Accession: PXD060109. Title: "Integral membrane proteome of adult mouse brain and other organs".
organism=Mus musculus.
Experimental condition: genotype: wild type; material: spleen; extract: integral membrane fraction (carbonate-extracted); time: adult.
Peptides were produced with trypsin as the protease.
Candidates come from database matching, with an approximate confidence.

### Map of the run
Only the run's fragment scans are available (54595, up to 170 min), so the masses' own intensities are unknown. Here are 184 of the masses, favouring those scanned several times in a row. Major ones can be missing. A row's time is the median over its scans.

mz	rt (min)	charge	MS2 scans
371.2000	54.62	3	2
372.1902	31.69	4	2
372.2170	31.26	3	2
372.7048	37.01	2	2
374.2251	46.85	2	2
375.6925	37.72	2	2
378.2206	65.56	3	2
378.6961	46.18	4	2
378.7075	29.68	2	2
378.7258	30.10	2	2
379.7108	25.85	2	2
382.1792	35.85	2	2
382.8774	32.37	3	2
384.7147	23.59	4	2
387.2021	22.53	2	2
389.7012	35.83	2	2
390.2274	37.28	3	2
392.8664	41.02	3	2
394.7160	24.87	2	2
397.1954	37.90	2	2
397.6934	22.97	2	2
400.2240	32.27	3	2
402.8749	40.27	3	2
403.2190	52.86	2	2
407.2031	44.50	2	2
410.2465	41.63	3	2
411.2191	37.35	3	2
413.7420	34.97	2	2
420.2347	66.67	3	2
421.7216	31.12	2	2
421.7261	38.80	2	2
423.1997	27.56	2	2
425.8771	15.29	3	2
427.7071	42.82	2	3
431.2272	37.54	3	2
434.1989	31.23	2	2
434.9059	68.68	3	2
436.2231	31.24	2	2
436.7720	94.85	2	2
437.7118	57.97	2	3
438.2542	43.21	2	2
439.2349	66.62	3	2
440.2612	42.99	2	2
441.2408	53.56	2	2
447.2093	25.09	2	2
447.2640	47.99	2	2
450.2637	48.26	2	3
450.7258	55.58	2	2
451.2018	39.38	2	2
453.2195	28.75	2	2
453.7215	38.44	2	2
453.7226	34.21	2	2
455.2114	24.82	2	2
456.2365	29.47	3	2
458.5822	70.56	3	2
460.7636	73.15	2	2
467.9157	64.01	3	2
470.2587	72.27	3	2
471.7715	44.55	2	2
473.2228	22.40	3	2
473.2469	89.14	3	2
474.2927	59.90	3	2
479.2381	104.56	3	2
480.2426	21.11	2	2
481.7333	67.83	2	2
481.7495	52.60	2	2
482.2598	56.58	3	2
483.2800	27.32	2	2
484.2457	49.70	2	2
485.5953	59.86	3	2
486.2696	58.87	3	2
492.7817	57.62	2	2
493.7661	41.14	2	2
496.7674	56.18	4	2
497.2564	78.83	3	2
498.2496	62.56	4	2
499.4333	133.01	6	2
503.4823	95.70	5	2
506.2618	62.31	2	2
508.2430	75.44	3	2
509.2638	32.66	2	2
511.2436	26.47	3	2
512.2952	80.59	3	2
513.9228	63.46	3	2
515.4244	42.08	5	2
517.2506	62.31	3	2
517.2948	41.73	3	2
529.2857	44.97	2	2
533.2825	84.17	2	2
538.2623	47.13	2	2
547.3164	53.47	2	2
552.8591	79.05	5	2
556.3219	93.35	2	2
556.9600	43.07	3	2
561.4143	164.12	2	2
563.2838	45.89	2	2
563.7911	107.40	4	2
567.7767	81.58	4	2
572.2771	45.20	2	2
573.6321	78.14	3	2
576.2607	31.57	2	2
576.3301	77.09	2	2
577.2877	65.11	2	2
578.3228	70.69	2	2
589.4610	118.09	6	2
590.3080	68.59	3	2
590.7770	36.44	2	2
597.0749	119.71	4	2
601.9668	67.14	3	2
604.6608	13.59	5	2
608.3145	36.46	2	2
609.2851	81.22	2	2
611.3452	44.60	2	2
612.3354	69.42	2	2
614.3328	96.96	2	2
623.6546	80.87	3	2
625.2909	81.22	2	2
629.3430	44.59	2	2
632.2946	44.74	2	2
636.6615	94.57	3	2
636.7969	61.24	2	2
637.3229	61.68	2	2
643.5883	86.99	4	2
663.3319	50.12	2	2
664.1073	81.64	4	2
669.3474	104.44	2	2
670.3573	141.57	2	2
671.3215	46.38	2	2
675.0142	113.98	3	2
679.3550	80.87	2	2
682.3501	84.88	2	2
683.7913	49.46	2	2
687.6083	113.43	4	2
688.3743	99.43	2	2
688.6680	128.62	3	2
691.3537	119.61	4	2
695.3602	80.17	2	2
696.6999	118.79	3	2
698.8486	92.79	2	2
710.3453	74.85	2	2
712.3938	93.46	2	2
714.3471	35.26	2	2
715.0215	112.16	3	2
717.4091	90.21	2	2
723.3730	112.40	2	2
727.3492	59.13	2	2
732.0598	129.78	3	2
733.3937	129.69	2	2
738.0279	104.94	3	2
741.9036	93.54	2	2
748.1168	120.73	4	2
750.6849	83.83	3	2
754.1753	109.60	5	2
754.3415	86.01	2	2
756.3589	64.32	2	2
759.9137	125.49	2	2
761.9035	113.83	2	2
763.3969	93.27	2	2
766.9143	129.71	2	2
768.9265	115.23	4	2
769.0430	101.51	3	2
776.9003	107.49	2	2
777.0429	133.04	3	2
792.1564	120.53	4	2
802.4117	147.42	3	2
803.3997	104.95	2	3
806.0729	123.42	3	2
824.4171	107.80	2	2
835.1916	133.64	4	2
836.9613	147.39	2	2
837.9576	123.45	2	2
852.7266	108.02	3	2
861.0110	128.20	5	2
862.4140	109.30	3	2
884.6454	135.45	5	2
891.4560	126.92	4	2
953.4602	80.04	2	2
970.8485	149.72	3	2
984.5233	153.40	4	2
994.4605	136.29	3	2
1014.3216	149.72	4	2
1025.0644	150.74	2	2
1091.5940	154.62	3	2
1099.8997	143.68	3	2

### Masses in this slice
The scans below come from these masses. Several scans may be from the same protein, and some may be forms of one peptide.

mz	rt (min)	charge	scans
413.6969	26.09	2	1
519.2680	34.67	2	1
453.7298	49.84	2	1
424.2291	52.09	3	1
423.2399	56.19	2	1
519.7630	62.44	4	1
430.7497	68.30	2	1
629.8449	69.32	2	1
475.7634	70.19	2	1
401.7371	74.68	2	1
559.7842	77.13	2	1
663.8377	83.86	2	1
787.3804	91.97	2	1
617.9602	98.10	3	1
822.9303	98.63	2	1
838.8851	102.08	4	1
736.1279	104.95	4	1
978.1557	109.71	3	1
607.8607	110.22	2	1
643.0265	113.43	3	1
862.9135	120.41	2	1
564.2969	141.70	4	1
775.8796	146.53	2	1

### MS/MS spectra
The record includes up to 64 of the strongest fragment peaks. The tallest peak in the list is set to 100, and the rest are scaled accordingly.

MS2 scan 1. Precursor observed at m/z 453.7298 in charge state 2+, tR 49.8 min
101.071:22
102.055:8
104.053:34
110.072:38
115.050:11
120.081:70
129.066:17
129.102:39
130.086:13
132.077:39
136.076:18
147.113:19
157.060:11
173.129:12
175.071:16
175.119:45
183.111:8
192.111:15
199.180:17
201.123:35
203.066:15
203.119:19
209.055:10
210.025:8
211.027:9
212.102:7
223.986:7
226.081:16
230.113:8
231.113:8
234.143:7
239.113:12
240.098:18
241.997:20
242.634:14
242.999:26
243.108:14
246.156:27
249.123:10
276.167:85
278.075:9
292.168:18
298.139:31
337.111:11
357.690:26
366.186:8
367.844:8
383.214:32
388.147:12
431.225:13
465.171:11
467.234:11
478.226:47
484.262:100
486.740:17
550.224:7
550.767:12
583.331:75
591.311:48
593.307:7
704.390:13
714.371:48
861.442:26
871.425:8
Call: DSLISDTR
Match confidence: 99%
Protein: Interferon-induced very large GTPase 1 (Gvin1, Q80SU7)
Ions assigned: 175.12 is y1, 276.17 is y2, 478.23 is y4, 591.31 is y5, 704.39 is y6, 203.07 is b2, 298.14 is b3-H2O, 175.07 is a2
Apparently also in the isolation window: NQQEFMVTHAR/3 at m/z 454.22, with 243.11 is b2, 246.16 is y2, 383.21 is y3, 484.26 is y4, 583.33 is y5, 714.37 is y6, 861.44 is y7

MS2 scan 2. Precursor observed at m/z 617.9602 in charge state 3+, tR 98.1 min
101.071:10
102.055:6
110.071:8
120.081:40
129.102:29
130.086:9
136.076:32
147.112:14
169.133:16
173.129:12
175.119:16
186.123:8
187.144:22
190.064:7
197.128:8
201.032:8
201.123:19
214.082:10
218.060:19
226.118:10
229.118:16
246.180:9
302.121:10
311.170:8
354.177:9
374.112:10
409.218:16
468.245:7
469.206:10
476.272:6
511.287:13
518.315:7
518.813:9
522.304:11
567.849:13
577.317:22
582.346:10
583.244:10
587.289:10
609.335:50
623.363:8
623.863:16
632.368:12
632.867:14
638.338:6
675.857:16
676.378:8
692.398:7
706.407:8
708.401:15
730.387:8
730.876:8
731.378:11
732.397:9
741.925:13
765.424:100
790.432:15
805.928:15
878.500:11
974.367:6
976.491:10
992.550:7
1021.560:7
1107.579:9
Call: GC(cam)SSPGAQDNIGVSIFSR
Match confidence: 99%
Protein: CD177 antigen (Cd177, Q8R2S8)
Ions assigned: 175.12 is y1, 409.22 is y3, 522.30 is y4, 609.34 is y5, 708.40 is y6, 765.42 is y7, 878.50 is y8, 992.55 is y9, 1107.58 is y10, 730.88 is y14^2, 218.06 is b2, 974.37 is b10, 374.11 is b4-H2O, 190.06 is a2, 226.12 is int(PGA), 354.18 is int(PGAQ), 469.21 is int(PGAQD), 583.24 is int(PGAQDN), 101.07 is Q immonium, 120.08 is F immonium, 731.38 is y14^2+i

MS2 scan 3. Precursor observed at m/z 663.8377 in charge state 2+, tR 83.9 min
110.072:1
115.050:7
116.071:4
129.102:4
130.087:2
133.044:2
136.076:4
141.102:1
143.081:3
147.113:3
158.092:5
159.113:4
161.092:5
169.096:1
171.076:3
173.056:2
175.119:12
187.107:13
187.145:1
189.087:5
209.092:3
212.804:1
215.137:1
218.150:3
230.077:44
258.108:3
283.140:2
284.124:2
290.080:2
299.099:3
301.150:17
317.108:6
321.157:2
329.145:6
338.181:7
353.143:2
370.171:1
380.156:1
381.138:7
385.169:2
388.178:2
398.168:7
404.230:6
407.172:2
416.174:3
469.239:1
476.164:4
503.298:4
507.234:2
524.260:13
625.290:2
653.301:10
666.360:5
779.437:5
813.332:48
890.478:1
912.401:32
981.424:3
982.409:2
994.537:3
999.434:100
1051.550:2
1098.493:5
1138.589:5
Call: STSGSQLYVWAK
Match confidence: 90%
Protein: B-lymphocyte antigen CD19 (Cd19, P25918)
Ions assigned: 147.11 is y1, 218.15 is y2, 404.23 is y3, 503.30 is y4, 666.36 is y5, 779.44 is y6, 994.54 is y8, 1051.55 is y9, 1138.59 is y10, 189.09 is b2, 129.10 is y1-H2O, 130.09 is y1-NH3, 890.48 is y7-NH3, 171.08 is b2-H2O, 258.11 is b3-H2O, 161.09 is a2, 136.08 is Y immonium
Apparently also in the isolation window: GGDVSVC(cam)EWYR/2 at m/z 664.29, with 115.05 is b2, 175.12 is y1, 230.08 is b3, 329.15 is b4, 338.18 is y2, 416.17 is b5, 524.26 is y3, 653.30 is y4, 813.33 is y5, 912.40 is y6, 999.43 is y7

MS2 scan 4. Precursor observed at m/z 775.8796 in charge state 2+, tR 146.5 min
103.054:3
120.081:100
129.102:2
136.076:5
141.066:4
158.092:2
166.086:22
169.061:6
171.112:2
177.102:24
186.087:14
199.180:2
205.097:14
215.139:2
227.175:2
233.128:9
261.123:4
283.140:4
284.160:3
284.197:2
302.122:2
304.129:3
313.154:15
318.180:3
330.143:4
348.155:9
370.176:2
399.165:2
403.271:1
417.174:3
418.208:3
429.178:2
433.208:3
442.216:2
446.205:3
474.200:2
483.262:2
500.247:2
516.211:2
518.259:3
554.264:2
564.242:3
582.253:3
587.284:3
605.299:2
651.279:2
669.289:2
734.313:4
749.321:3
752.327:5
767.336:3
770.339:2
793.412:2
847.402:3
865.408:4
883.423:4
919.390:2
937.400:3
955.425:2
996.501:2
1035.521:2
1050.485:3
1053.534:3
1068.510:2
Call: ANPYSSFSTLLGFF
Match confidence: 99%
Protein: NADH-ubiquinone oxidoreductase chain 5 (Mtnd5, P03921)
Ions assigned: 166.09 is y1, 313.15 is y2, 370.18 is y3, 483.26 is y4, 186.09 is b2, 283.14 is b3, 446.21 is b4, 767.34 is b7, 955.43 is b9, 1068.51 is b10, 169.06 is b2-NH3, 429.18 is b4-NH3, 516.21 is b5-NH3, 749.32 is b7-H2O, 937.40 is b9-H2O, 1050.49 is b10-H2O, 158.09 is a2, 418.21 is a4, 171.11 is int(LG), 177.10 is int(GF-CO), 199.18 is int(LL-CO), 205.10 is int(GF), 215.14 is int(TL), 227.18 is int(LL), 233.13 is int(PY-CO), 261.12 is int(PY), 284.20 is int(LLG), 318.18 is int(LGF), 330.14 is int(PYS-H2O), 348.16 is int(PYS), 582.25 is int(PYSSF), 669.29 is int(PYSSFS), 120.08 is F immonium, 136.08 is Y immonium

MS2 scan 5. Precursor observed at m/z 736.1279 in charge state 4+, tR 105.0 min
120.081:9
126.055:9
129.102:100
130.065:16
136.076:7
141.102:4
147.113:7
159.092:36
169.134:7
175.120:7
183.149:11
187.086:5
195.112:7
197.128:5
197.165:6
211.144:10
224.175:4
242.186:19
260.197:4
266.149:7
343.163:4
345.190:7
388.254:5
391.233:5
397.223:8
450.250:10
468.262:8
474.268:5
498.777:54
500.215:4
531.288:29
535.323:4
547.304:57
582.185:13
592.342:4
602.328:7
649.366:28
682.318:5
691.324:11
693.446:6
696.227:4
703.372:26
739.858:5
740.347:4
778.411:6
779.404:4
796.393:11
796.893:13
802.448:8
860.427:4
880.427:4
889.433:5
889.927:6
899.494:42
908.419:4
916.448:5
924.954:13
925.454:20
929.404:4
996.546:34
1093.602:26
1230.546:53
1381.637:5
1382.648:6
Call: KKDFC(cam)NDLSTTAPLWAPPPVTAPGTTR
Match confidence: 99%
Protein: CD177 antigen (Cd177, Q8R2S8)
Ions assigned: 175.12 is y1, 531.29 is y5, 266.15 is y5^2, 602.33 is y6, 703.37 is y7, 802.45 is y8, 899.49 is y9, 450.25 is y9^2, 996.55 is y10, 498.78 is y10^2, 1093.60 is y11, 547.30 is y11^2, 129.10 is b2^2, 1381.64 is b12, 691.32 is b12^2, 739.86 is b13^2, 796.39 is b14^2, 889.43 is b15^2, 924.95 is b16^2, 682.32 is b12-H2O^2, 880.43 is b15-H2O^2, 916.45 is b16-NH3^2, 169.13 is int(PV-CO), 183.15 is int(PL-CO), 195.11 is int(PP), 197.13 is int(PV), 211.14 is int(PL), 343.16 is int(NDL), 391.23 is int(PPPV), 397.22 is int(PLW), 468.26 is int(APLW), 120.08 is F immonium, 159.09 is W immonium, 796.89 is b14^2+i, 889.93 is b15^2+i, 925.45 is b16^2+i, 1382.65 is b12+i

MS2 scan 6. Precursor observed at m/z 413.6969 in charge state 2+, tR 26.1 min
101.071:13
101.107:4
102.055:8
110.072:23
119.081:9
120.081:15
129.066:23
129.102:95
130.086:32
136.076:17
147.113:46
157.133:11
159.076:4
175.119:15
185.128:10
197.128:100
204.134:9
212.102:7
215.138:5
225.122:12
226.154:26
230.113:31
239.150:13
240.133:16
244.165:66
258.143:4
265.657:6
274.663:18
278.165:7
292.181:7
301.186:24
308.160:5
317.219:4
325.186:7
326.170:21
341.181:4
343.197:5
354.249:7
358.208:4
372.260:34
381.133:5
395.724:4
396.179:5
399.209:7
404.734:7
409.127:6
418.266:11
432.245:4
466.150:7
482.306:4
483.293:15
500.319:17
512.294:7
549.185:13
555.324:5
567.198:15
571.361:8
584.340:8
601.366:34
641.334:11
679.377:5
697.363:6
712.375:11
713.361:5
Call: C(cam)Q(-nh3)HGTLK
Match confidence: 90%
Protein: CD177 antigen (Cd177, Q8R2S8)
Ions assigned: 147.11 is y1, 418.27 is y4, 555.32 is y5, 278.17 is y5^2, 409.13 is b3, 466.15 is b4, 567.20 is b5, 129.10 is y1-H2O, 130.09 is y1-NH3, 549.19 is b5-H2O, 381.13 is a3, 101.11 is K immonium, 110.07 is H immonium

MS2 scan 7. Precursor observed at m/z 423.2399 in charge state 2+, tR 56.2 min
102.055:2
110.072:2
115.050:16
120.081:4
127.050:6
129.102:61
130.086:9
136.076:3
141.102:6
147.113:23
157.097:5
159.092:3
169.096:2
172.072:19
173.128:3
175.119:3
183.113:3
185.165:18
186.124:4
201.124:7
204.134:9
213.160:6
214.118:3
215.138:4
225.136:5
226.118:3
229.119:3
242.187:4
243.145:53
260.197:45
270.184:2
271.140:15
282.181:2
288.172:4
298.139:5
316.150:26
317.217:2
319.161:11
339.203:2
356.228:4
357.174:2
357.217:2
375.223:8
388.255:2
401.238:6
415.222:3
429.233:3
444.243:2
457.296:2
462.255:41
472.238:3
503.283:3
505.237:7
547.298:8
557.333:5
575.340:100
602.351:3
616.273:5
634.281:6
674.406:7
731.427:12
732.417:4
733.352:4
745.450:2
Call: GGGVISDLK
Match confidence: 99%
Protein: CD177 antigen (Cd177, Q8R2S8)
Ions assigned: 147.11 is y1, 260.20 is y2, 375.22 is y3, 462.26 is y4, 575.34 is y5, 288.17 is y5^2, 674.41 is y6, 731.43 is y7, 115.05 is b2, 172.07 is b3, 271.14 is b4, 129.10 is y1-H2O, 130.09 is y1-NH3, 242.19 is y2-H2O, 444.24 is y4-H2O, 557.33 is y5-H2O, 243.15 is a4, 157.10 is int(GV), 173.13 is int(IS-CO), 183.11 is int(IS-H2O), 185.17 is int(VI-CO), 201.12 is int(IS), 213.16 is int(VI), 214.12 is int(GGV), 229.12 is int(DL), 298.14 is int(ISD-H2O), 316.15 is int(ISD), 415.22 is int(VISD), 429.23 is int(ISDL)

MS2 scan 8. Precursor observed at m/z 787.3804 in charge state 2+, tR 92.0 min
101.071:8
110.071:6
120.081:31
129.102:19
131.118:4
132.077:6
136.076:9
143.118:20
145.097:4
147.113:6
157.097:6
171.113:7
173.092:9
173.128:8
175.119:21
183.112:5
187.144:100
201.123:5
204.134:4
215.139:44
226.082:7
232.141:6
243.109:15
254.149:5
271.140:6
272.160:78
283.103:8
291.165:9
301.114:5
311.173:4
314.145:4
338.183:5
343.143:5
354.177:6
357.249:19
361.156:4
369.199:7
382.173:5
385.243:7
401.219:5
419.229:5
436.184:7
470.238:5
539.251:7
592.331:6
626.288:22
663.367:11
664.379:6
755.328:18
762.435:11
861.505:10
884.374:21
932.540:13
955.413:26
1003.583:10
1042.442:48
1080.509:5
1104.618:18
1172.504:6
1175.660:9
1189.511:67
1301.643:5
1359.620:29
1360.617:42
Call: TIGIFSAEESSNYR
Match confidence: 99%
Protein: CD177 antigen (Cd177, Q8R2S8)
Ions assigned: 175.12 is y1, 338.18 is y2, 539.25 is y4, 626.29 is y5, 755.33 is y6, 884.37 is y7, 955.41 is y8, 1042.44 is y9, 1189.51 is y10, 1359.62 is y12, 215.14 is b2, 272.16 is b3, 385.24 is b4, 254.15 is b3-H2O, 187.14 is a2, 357.25 is a4, 143.12 is int(IG-CO), 171.11 is int(IG), 419.23 is int(IFSA), 120.08 is F immonium, 136.08 is Y immonium, 1360.62 is y12+i

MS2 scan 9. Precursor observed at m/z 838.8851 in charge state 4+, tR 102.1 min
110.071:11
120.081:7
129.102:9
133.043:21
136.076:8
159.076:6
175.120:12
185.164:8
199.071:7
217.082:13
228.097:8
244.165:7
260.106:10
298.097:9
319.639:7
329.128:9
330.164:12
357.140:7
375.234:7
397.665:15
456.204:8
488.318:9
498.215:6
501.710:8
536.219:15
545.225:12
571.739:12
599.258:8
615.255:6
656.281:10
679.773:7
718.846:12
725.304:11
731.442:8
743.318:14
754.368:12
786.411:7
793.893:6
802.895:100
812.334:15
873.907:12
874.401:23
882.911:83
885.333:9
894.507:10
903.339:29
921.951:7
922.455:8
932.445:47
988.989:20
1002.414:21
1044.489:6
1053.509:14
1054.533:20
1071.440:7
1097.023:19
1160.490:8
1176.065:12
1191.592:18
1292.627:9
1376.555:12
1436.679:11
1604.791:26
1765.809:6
Call: HC(cam)LSTGSC(cam)VSASELVC(cam)PAGSTHC(cam)YSGVLSLR
Match confidence: 99%
Protein: CD177 antigen (Cd177, Q8R2S8)
Ions assigned: 175.12 is y1, 375.23 is y3, 488.32 is y4, 731.44 is y7, 894.51 is y8, 1054.53 is y9, 1191.59 is y10, 1292.63 is y11, 1436.68 is y13, 718.85 is y13^2, 754.37 is y14^2, 1604.79 is y15, 802.90 is y15^2, 882.91 is y16^2, 932.45 is y17^2, 988.99 is y18^2, 1053.51 is y19^2, 1097.02 is y20^2, 1176.07 is y22^2, 298.10 is b2, 498.22 is b4, 599.26 is b5, 656.28 is b6, 743.32 is b7, 903.34 is b8, 1002.41 is b9, 501.71 is b9^2, 545.23 is b10^2, 1160.49 is b11, 1376.56 is b13, 793.89 is y15-H2O^2, 873.91 is y16-H2O^2, 874.40 is y16-NH3^2, 1044.49 is y19-H2O^2, 319.64 is b6-H2O^2, 725.30 is b7-H2O, 885.33 is b8-H2O, 1071.44 is b10-H2O, 536.22 is b10-H2O^2, 571.74 is b11-H2O^2, 615.26 is b12-H2O^2, 679.77 is b13-H2O^2, 159.08 is int(TG), 199.07 is int(SE-H2O), 217.08 is int(SE), 260.11 is int(C(cam)V), 329.13 is int(C(cam)PA), 330.16 is int(SEL), 110.07 is H immonium, 133.04 is C(cam) immonium, 136.08 is Y immonium

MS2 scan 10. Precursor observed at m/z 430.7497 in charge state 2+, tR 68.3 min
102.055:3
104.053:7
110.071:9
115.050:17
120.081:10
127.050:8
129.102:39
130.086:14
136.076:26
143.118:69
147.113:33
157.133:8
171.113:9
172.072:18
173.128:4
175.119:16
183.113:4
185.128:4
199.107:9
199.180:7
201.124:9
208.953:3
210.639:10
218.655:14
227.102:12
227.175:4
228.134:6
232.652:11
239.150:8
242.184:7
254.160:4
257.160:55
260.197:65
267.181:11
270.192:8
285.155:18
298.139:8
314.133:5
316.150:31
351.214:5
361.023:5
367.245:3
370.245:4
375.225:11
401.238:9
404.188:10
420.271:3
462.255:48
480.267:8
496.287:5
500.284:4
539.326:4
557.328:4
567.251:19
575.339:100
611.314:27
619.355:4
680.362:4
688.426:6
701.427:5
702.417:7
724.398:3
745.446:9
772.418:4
Call: GGGIISDLK with an M+1 precursor
Match confidence: 99%
Protein: CD177 antigen (Cd177, Q8R2S8)
Ions assigned: 147.11 is y1, 260.20 is y2, 375.23 is y3, 462.26 is y4, 575.34 is y5, 688.43 is y6, 745.45 is y7, 115.05 is b2, 172.07 is b3, 285.16 is b4, 129.10 is y1-H2O, 130.09 is y1-NH3, 242.18 is y2-H2O, 557.33 is y5-H2O, 257.16 is a4, 228.13 is int(GGI), 298.14 is int(ISD-H2O), 316.15 is int(ISD)

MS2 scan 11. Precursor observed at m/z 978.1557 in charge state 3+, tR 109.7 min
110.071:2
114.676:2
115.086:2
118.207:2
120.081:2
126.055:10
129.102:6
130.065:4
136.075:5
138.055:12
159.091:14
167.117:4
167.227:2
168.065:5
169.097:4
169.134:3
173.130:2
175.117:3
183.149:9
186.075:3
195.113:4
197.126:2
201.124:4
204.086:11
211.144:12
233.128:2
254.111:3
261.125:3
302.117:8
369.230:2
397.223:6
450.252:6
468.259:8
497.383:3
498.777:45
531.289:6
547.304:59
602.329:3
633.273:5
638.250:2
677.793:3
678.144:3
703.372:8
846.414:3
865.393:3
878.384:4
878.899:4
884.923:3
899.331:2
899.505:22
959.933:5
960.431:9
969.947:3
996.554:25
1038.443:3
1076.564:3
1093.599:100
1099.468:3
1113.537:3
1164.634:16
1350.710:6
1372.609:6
Call: KKDFC(triox)NDLSTTAPLWAPPPVTAPGTTR
Match confidence: 35%
Protein: CD177 antigen (Cd177, Q8R2S8), if the peptide is right
Ions assigned: 175.12 is y1, 531.29 is y5, 602.33 is y6, 703.37 is y7, 899.51 is y9, 450.25 is y9^2, 996.55 is y10, 498.78 is y10^2, 1093.60 is y11, 547.30 is y11^2, 1164.63 is y12, 1350.71 is y13, 129.10 is b2^2, 1099.47 is b9, 1372.61 is b12, 884.92 is b15^2, 1076.56 is y11-NH3, 677.79 is b12-H2O^2, 960.43 is b17-NH3^2, 167.12 is int(PP-CO), 169.10 is int(AP), 169.13 is int(PV-CO), 173.13 is int(LS-CO), 183.15 is int(PL-CO), 195.11 is int(PP), 197.13 is int(PV), 201.12 is int(LS), 211.14 is int(PL), 397.22 is int(PLW), 468.26 is int(APLW), 120.08 is F immonium, 159.09 is W immonium

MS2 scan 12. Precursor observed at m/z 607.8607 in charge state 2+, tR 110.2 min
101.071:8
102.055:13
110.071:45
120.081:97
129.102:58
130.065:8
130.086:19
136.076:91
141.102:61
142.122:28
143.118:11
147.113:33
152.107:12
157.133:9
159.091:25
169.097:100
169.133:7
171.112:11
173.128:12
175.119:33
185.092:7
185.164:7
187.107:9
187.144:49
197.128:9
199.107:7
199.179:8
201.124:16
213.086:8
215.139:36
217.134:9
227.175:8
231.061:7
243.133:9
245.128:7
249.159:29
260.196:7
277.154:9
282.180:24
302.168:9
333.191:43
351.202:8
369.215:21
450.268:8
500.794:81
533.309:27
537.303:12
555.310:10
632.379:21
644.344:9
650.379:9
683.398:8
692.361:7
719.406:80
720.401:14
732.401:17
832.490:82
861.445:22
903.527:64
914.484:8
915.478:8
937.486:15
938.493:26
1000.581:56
Call: LTPAISVSIWK
Match confidence: 99%
Protein: Interferon-induced very large GTPase 1 (Gvin1, Q80SU7)
Ions assigned: 147.11 is y1, 333.19 is y2, 533.31 is y4, 632.38 is y5, 719.41 is y6, 832.49 is y7, 903.53 is y8, 1000.58 is y9, 500.79 is y9^2, 215.14 is b2, 129.10 is y1-H2O, 130.09 is y1-NH3, 351.20 is y6-H2O^2, 197.13 is b2-H2O, 187.14 is a2, 282.18 is int(PAI), 369.22 is int(PAIS), 555.31 is int(PAISVS), 159.09 is W immonium

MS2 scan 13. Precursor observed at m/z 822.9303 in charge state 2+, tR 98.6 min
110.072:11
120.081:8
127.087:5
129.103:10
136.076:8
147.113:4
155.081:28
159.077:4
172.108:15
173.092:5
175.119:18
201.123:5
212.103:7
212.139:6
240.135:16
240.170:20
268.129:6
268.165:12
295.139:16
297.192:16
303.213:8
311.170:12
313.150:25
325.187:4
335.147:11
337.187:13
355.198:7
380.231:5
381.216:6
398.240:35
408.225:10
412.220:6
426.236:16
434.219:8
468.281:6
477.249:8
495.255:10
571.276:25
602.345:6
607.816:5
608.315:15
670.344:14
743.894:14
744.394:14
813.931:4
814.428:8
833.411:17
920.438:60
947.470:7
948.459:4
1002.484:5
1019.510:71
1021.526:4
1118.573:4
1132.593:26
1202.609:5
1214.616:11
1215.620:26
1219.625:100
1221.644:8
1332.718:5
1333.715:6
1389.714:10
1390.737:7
Call: TGPGISIVSYVHVC(cam)R
Match confidence: 99%
Protein: CD177 antigen (Cd177, Q8R2S8)
Ions assigned: 175.12 is y1, 335.15 is y2, 434.22 is y3, 571.28 is y4, 670.34 is y5, 833.41 is y6, 920.44 is y7, 1019.51 is y8, 1132.59 is y9, 1219.63 is y10, 1332.72 is y11, 1389.71 is y12, 743.89 is y13^2, 159.08 is b2, 313.15 is b4, 426.24 is b5, 1002.48 is y8-NH3, 1202.61 is y10-NH3, 295.14 is b4-H2O, 408.23 is b5-H2O, 495.26 is b6-H2O, 398.24 is a5, 813.93 is prec-H2O^2, 127.09 is int(GP-CO), 155.08 is int(GP), 201.12 is int(IS), 212.10 is int(GPG), 268.17 is int(PGI), 325.19 is int(GPGI), 355.20 is int(PGIS), 468.28 is int(PGISI), 110.07 is H immonium, 136.08 is Y immonium, 744.39 is y13^2+i, 814.43 is prec-H2O^2+i, 1333.72 is y11+i

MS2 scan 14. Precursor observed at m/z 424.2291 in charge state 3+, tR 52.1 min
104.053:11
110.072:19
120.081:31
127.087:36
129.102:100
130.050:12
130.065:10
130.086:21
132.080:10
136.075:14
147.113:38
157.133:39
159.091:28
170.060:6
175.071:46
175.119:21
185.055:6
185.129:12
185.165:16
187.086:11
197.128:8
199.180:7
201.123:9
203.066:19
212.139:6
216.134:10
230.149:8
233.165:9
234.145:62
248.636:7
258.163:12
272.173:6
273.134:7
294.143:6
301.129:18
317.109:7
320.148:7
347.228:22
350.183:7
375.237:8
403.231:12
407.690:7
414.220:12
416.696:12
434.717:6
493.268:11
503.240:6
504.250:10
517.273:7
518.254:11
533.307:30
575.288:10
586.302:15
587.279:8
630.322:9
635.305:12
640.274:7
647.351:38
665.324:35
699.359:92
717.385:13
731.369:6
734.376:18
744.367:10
Call: VWGTKPVC(cam)APR
Match confidence: 99%
Protein: B-lymphocyte antigen CD19 (Cd19, P25918)
Ions assigned: 175.12 is y1, 272.17 is y2, 503.24 is y4, 699.36 is y6, 350.18 is y6^2, 493.27 is y9^2, 586.30 is y10^2, 258.16 is a2, 159.09 is W immonium
Apparently also in the isolation window: DSNWISK/2 at m/z 425.21, with 147.11 is y1, 203.07 is b2, 234.15 is y2, 317.11 is b3, 347.23 is y3, 533.31 is y4, 647.35 is y5

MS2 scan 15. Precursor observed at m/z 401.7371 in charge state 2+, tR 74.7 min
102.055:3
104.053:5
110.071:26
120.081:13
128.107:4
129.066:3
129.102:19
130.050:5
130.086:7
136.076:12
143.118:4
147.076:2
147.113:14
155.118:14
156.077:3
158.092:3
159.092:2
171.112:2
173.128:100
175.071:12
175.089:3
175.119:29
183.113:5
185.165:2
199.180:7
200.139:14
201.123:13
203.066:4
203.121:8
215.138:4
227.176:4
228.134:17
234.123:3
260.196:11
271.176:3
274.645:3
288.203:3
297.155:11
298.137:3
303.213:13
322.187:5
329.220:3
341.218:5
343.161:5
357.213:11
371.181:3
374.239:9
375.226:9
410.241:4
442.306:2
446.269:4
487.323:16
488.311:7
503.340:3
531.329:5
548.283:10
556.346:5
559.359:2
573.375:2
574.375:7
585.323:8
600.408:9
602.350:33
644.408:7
Call: SLNLS(fo)LK
Match confidence: 90%
Protein: NADH-ubiquinone oxidoreductase chain 5 (Mtnd5, P03921)
Ions assigned: 147.11 is y1, 260.20 is y2, 375.23 is y3, 488.31 is y4, 602.35 is y5, 201.12 is b2, 129.10 is y1-H2O, 130.09 is y1-NH3, 357.21 is y3-H2O, 585.32 is y5-NH3, 183.11 is b2-H2O, 297.16 is b3-H2O, 298.14 is b3-NH3, 410.24 is b4-H2O, 173.13 is a2, 200.14 is int(LN-CO), 228.13 is int(LN), 341.22 is int(LNL), 343.16 is int(NLS(fo))

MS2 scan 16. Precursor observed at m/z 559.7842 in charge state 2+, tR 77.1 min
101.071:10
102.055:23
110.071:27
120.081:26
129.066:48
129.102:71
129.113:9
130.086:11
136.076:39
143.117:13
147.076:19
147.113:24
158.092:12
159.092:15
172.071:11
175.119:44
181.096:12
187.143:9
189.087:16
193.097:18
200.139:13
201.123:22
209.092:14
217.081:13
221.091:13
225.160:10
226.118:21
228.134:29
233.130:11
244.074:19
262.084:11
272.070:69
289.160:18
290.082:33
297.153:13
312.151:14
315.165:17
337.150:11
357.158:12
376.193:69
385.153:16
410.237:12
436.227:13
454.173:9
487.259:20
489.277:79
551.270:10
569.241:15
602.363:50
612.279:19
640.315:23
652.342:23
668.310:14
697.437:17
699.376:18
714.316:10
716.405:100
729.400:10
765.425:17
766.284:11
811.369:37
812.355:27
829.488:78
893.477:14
Call: EC(cam)LNLLSNR
Match confidence: 99%
Protein: Metaxin (Mtx3, D3YTP3)
Ions assigned: 175.12 is y1, 289.16 is y2, 376.19 is y3, 489.28 is y4, 602.36 is y5, 716.41 is y6, 829.49 is y7, 290.08 is b2, 158.09 is y1-NH3, 699.38 is y6-NH3, 272.07 is b2-H2O, 385.15 is b3-H2O, 612.28 is b5-H2O, 102.06 is a1, 262.08 is a2, 551.27 is prec-NH3^2, 200.14 is int(LN-CO), 201.12 is int(LS), 228.13 is int(LN), 297.15 is int(LSN-H2O), 315.17 is int(LSN), 129.11 is R immonium

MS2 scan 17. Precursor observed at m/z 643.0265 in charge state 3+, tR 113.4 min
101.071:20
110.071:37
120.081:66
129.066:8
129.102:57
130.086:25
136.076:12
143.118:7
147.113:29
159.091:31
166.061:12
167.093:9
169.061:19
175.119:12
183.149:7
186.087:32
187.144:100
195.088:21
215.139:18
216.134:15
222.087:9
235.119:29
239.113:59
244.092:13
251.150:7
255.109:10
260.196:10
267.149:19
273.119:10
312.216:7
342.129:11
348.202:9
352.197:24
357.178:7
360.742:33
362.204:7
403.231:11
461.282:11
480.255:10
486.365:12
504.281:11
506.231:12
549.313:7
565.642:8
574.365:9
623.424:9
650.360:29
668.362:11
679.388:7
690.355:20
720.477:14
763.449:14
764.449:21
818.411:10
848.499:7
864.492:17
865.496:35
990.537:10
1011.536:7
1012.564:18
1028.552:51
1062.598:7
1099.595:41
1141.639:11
Call: TIQDISKLPLQWTAGQK
Match confidence: 99%
Protein: CD177 antigen (Cd177, Q8R2S8)
Ions assigned: 147.11 is y1, 403.23 is y4, 504.28 is y5, 690.36 is y6, 818.41 is y7, 1028.55 is y9, 1141.64 is y10, 215.14 is b2, 129.10 is y1-H2O, 130.09 is y1-NH3, 1011.54 is y9-NH3, 187.14 is a2, 357.18 is int(IQD), 101.07 is Q immonium, 159.09 is W immonium
Apparently also in the isolation window: GQSFTITLNFR/2 at m/z 642.34, with 175.12 is y1, 186.09 is b2, 273.12 is b3, 549.31 is y4, 650.36 is y5, 763.45 is y6, 864.49 is y7

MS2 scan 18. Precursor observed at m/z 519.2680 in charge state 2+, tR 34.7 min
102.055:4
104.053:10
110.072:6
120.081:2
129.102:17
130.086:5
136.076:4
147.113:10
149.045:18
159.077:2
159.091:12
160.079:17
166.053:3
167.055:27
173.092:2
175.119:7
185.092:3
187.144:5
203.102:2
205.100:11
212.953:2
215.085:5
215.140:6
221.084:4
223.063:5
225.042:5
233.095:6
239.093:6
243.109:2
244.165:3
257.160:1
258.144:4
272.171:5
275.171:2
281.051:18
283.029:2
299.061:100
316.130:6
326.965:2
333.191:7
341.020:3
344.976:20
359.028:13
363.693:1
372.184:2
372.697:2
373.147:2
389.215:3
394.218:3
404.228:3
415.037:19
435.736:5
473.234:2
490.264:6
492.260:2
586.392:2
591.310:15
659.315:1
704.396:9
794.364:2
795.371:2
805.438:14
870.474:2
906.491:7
Call: MTTLTTNQK
Match confidence: 99%
Protein: NADH-ubiquinone oxidoreductase chain 5 (Mtnd5, P03921)
Ions assigned: 147.11 is y1, 275.17 is y2, 389.22 is y3, 490.26 is y4, 591.31 is y5, 704.40 is y6, 805.44 is y7, 906.49 is y8, 233.10 is b2, 129.10 is y1-H2O, 130.09 is y1-NH3, 257.16 is y2-H2O, 258.14 is y2-NH3, 372.18 is y3-NH3, 473.23 is y4-NH3, 394.22 is y7-H2O^2, 215.09 is b2-H2O, 316.13 is b3-H2O, 205.10 is a2, 104.05 is M immonium

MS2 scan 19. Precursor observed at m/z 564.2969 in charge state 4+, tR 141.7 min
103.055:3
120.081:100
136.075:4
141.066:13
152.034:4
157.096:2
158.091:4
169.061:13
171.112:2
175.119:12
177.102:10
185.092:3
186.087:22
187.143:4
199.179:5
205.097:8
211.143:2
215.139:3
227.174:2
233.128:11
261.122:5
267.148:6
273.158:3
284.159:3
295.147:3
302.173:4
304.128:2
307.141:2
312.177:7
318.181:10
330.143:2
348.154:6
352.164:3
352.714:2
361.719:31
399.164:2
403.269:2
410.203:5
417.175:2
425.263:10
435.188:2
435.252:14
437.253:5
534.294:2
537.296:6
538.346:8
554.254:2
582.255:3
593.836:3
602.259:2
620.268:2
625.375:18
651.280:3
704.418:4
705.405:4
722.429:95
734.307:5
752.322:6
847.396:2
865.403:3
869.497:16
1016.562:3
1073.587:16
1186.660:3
Relative to scan 4, the neutral mass is about 703.41 Da heavier. Recurring here: scan 4's b2. Moved by the same mass: scan 4's y1 to 869.50 (y7 here), y2 to 1016.56 (y8 here), y3 to 1073.59 (y9 here), y4 to 1186.66 (y10 here).
Call: ANPYSSFSTLLGFFPSIIHR
Match confidence: 99%
Protein: NADH-ubiquinone oxidoreductase chain 5 (Mtnd5, P03921)
Ions assigned: 175.12 is y1, 312.18 is y2, 425.26 is y3, 538.35 is y4, 625.38 is y5, 722.43 is y6, 361.72 is y6^2, 869.50 is y7, 435.25 is y7^2, 1016.56 is y8, 1073.59 is y9, 537.30 is y9^2, 1186.66 is y10, 593.84 is y10^2, 186.09 is b2, 620.27 is b6, 295.15 is y2-NH3, 704.42 is y6-H2O, 705.41 is y6-NH3, 352.71 is y6-H2O^2, 169.06 is b2-NH3, 602.26 is b6-H2O, 158.09 is a2, 157.10 is int(PS-CO), 171.11 is int(LG), 177.10 is int(GF-CO), 185.09 is int(PS), 187.14 is int(TL-CO), 199.18 is int(LL-CO), 205.10 is int(GF), 215.14 is int(TL), 227.17 is int(LL), 233.13 is int(PY-CO), 261.12 is int(PY), 284.16 is int(STL-H2O), 302.17 is int(STL), 318.18 is int(LGF), 330.14 is int(PYS-H2O), 348.15 is int(PYS), 352.16 is int(GFF), 435.19 is int(PYSS), 582.26 is int(PYSSF), 120.08 is F immonium, 136.08 is Y immonium

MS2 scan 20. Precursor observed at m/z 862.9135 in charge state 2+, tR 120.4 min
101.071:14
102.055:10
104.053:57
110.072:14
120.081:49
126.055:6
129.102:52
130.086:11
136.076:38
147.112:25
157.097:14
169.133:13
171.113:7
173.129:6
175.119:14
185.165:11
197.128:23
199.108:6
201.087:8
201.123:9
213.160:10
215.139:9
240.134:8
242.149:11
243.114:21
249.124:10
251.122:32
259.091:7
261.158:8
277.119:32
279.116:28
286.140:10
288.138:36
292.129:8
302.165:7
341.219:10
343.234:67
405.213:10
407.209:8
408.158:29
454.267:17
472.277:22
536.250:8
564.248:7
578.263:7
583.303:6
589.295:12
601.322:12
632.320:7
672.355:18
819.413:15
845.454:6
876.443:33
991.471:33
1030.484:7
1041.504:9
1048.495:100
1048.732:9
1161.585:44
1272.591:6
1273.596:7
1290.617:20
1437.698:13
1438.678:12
Call: GVMFELGN(deam)GFAEEPVK
Match confidence: 99%
Protein: CD177 antigen (Cd177, Q8R2S8)
Ions assigned: 147.11 is y1, 343.23 is y3, 472.28 is y4, 601.32 is y5, 672.36 is y6, 876.44 is y8, 991.47 is y9, 1048.50 is y10, 1161.59 is y11, 1290.62 is y12, 1437.70 is y13, 157.10 is b2, 288.14 is b3, 564.25 is b5, 130.09 is y1-NH3, 454.27 is y4-H2O, 583.30 is y5-H2O, 1030.48 is y10-H2O, 1273.60 is y12-NH3, 129.10 is a2, 536.25 is a5, 169.13 is int(PV-CO), 171.11 is int(LG), 197.13 is int(PV), 201.09 is int(AE), 249.12 is int(FE-CO), 251.12 is int(MF-CO), 259.09 is int(EE), 277.12 is int(FE), 279.12 is int(MF), 286.14 is int(LGN(deam)), 408.16 is int(MFE), 102.06 is E immonium, 104.05 is M immonium, 120.08 is F immonium

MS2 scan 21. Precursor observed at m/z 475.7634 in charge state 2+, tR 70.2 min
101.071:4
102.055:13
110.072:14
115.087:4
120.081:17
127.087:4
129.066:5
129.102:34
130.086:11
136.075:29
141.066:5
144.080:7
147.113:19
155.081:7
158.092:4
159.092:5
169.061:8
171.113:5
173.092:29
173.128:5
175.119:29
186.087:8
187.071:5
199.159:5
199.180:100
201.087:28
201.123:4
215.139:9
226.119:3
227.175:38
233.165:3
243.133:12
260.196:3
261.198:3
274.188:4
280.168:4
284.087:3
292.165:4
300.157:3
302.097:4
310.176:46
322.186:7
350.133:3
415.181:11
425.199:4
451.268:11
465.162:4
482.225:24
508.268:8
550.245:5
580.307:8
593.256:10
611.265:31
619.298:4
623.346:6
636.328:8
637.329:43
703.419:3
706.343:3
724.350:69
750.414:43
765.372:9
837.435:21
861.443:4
Call: LLIEGDYK
Match confidence: 99%
Protein: Interferon-induced very large GTPase 1 (Gvin1, Q80SU7)
Ions assigned: 147.11 is y1, 310.18 is y2, 425.20 is y3, 482.23 is y4, 611.27 is y5, 724.35 is y6, 837.44 is y7, 227.18 is b2, 129.10 is y1-H2O, 130.09 is y1-NH3, 292.17 is y2-H2O, 593.26 is y5-H2O, 706.34 is y6-H2O, 199.18 is a2, 169.06 is int(EG-H2O), 187.07 is int(EG), 215.14 is int(IE-CO), 243.13 is int(IE), 284.09 is int(EGD-H2O), 300.16 is int(IEG), 302.10 is int(EGD), 415.18 is int(IEGD), 465.16 is int(EGDY), 102.06 is E immonium, 136.08 is Y immonium

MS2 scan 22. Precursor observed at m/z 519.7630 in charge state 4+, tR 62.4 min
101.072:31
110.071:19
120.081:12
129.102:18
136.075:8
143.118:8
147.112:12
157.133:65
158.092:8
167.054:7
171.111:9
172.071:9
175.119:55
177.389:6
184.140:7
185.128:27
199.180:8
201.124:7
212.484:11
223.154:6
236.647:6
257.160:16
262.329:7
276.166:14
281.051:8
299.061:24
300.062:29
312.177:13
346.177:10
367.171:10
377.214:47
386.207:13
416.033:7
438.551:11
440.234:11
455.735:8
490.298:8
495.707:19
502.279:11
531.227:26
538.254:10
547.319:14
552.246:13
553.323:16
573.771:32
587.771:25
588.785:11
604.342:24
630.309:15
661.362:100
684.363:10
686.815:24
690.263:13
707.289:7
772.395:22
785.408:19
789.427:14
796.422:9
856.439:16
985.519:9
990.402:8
Call: GATHC(cam)YKGDIALQGGGLTTR
Match confidence: 99%
Protein: CD177 antigen (Cd177, Q8R2S8)
Ions assigned: 175.12 is y1, 276.17 is y2, 377.21 is y3, 490.30 is y4, 547.32 is y5, 604.34 is y6, 661.36 is y7, 789.43 is y8, 367.17 is b4, 690.26 is b6, 990.40 is b9, 495.71 is b9^2, 552.25 is b10^2, 587.77 is b11^2, 158.09 is y1-NH3, 236.65 is y4-H2O^2, 772.40 is y8-NH3, 386.21 is y8-H2O^2, 101.07 is a2, 143.12 is int(GL-CO), 171.11 is int(GL), 172.07 is int(GGG), 110.07 is H immonium, 136.08 is Y immonium
Apparently also in the isolation window: ALGNSEEATMLQHR/3 at m/z 519.59, with 185.13 is b2, 312.18 is y2, 440.23 is y3, 553.32 is y4, 684.36 is y5, 785.41 is y6, 856.44 is y7

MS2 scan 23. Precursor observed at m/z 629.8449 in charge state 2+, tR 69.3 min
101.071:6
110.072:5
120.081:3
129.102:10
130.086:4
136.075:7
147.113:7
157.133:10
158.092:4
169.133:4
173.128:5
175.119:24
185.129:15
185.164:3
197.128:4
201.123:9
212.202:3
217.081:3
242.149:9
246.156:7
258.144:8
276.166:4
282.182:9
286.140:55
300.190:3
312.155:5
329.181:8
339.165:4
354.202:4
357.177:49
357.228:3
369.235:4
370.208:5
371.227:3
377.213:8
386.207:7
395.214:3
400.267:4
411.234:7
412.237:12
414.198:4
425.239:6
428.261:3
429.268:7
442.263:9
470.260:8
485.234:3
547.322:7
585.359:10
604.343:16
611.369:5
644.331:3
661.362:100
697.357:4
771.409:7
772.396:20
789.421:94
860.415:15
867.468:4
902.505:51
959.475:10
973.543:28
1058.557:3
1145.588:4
Compared with scan 22, the neutral mass is about 817.35 Da lighter. Shared peaks include scan 22's y1, y2, y3, y5, y6, y7 and y8.
Call: GDIALQGGGLTTR
Match confidence: 90%
Protein: CD177 antigen (Cd177, Q8R2S8)
Ions assigned: 175.12 is y1, 276.17 is y2, 377.21 is y3, 547.32 is y5, 604.34 is y6, 661.36 is y7, 789.42 is y8, 395.21 is y8^2, 902.51 is y9, 973.54 is y10, 286.14 is b3, 357.18 is b4, 470.26 is b5, 158.09 is y1-NH3, 644.33 is y7-NH3, 771.41 is y8-H2O, 772.40 is y8-NH3, 386.21 is y8-H2O^2, 339.17 is b4-H2O, 258.14 is a3, 329.18 is a4, 442.26 is a5, 157.13 is int(IA-CO), 185.13 is int(IA), 242.15 is int(LQ), 370.21 is int(ALQG), 101.07 is Q immonium

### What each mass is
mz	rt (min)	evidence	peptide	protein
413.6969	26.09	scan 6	C(cam)Q(-nh3)HGTLK	Cd177
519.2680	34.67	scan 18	MTTLTTNQK	Mtnd5
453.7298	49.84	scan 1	DSLISDTR	Gvin1
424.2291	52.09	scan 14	VWGTKPVC(cam)APR	Cd19
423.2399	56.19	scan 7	GGGVISDLK	Cd177
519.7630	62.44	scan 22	GATHC(cam)YKGDIALQGGGLTTR	Cd177
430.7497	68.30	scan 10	GGGIISDLK with an M+1 precursor	Cd177
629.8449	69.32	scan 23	GDIALQGGGLTTR	Cd177
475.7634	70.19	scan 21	LLIEGDYK	Gvin1
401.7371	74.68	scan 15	SLNLS(fo)LK	Mtnd5
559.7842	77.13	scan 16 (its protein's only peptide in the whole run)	EC(cam)LNLLSNR	Mtx3 (rests on one peptide)
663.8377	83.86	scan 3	STSGSQLYVWAK	Cd19
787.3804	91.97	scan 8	TIGIFSAEESSNYR	Cd177
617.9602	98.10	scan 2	GC(cam)SSPGAQDNIGVSIFSR	Cd177
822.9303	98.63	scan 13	TGPGISIVSYVHVC(cam)R	Cd177
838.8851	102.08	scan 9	HC(cam)LSTGSC(cam)VSASELVC(cam)PAGSTHC(cam)YSGVLSLR	Cd177
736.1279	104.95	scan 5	KKDFC(cam)NDLSTTAPLWAPPPVTAPGTTR	Cd177
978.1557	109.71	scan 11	KKDFC(triox)NDLSTTAPLWAPPPVTAPGTTR (only a guess)	Cd177, if the peptide is right
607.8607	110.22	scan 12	LTPAISVSIWK	Gvin1
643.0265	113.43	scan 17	TIQDISKLPLQWTAGQK	Cd177
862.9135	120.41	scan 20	GVMFELGN(deam)GFAEEPVK	Cd177
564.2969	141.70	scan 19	ANPYSSFSTLLGFFPSIIHR	Mtnd5
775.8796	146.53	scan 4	ANPYSSFSTLLGFF	Mtnd5

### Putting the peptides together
- Scans 1, 12 and 21: 3 peptides of Interferon-induced very large GTPase 1 (Gvin1, Q80SU7). These scans cover residues 814-821, 1836-1843 and 2098-2108 of its 2427 residues.
- Scans 2, 5, 6, 7, 8, 9, 10, 13, 17, 20, 22 and 23: 12 peptides of CD177 antigen (Cd177, Q8R2S8). These scans cover residues 280-294, 324-363, 402-425, 484-510, 544-552, 594-609, 644-661, 726-745 and 765-778 of its 817 residues. Scan 11 may belong here too.
- Scans 3 and 14: 2 peptides of B-lymphocyte antigen CD19 (Cd19, P25918). These scans cover residues 146-157 and 162-172 of its 547 residues.
- Scans 4, 15, 18 and 19: 4 peptides of NADH-ubiquinone oxidoreductase chain 5 (Mtnd5, P03921). These scans cover residues 516-535, 541-547 and 573-581 of its 607 residues.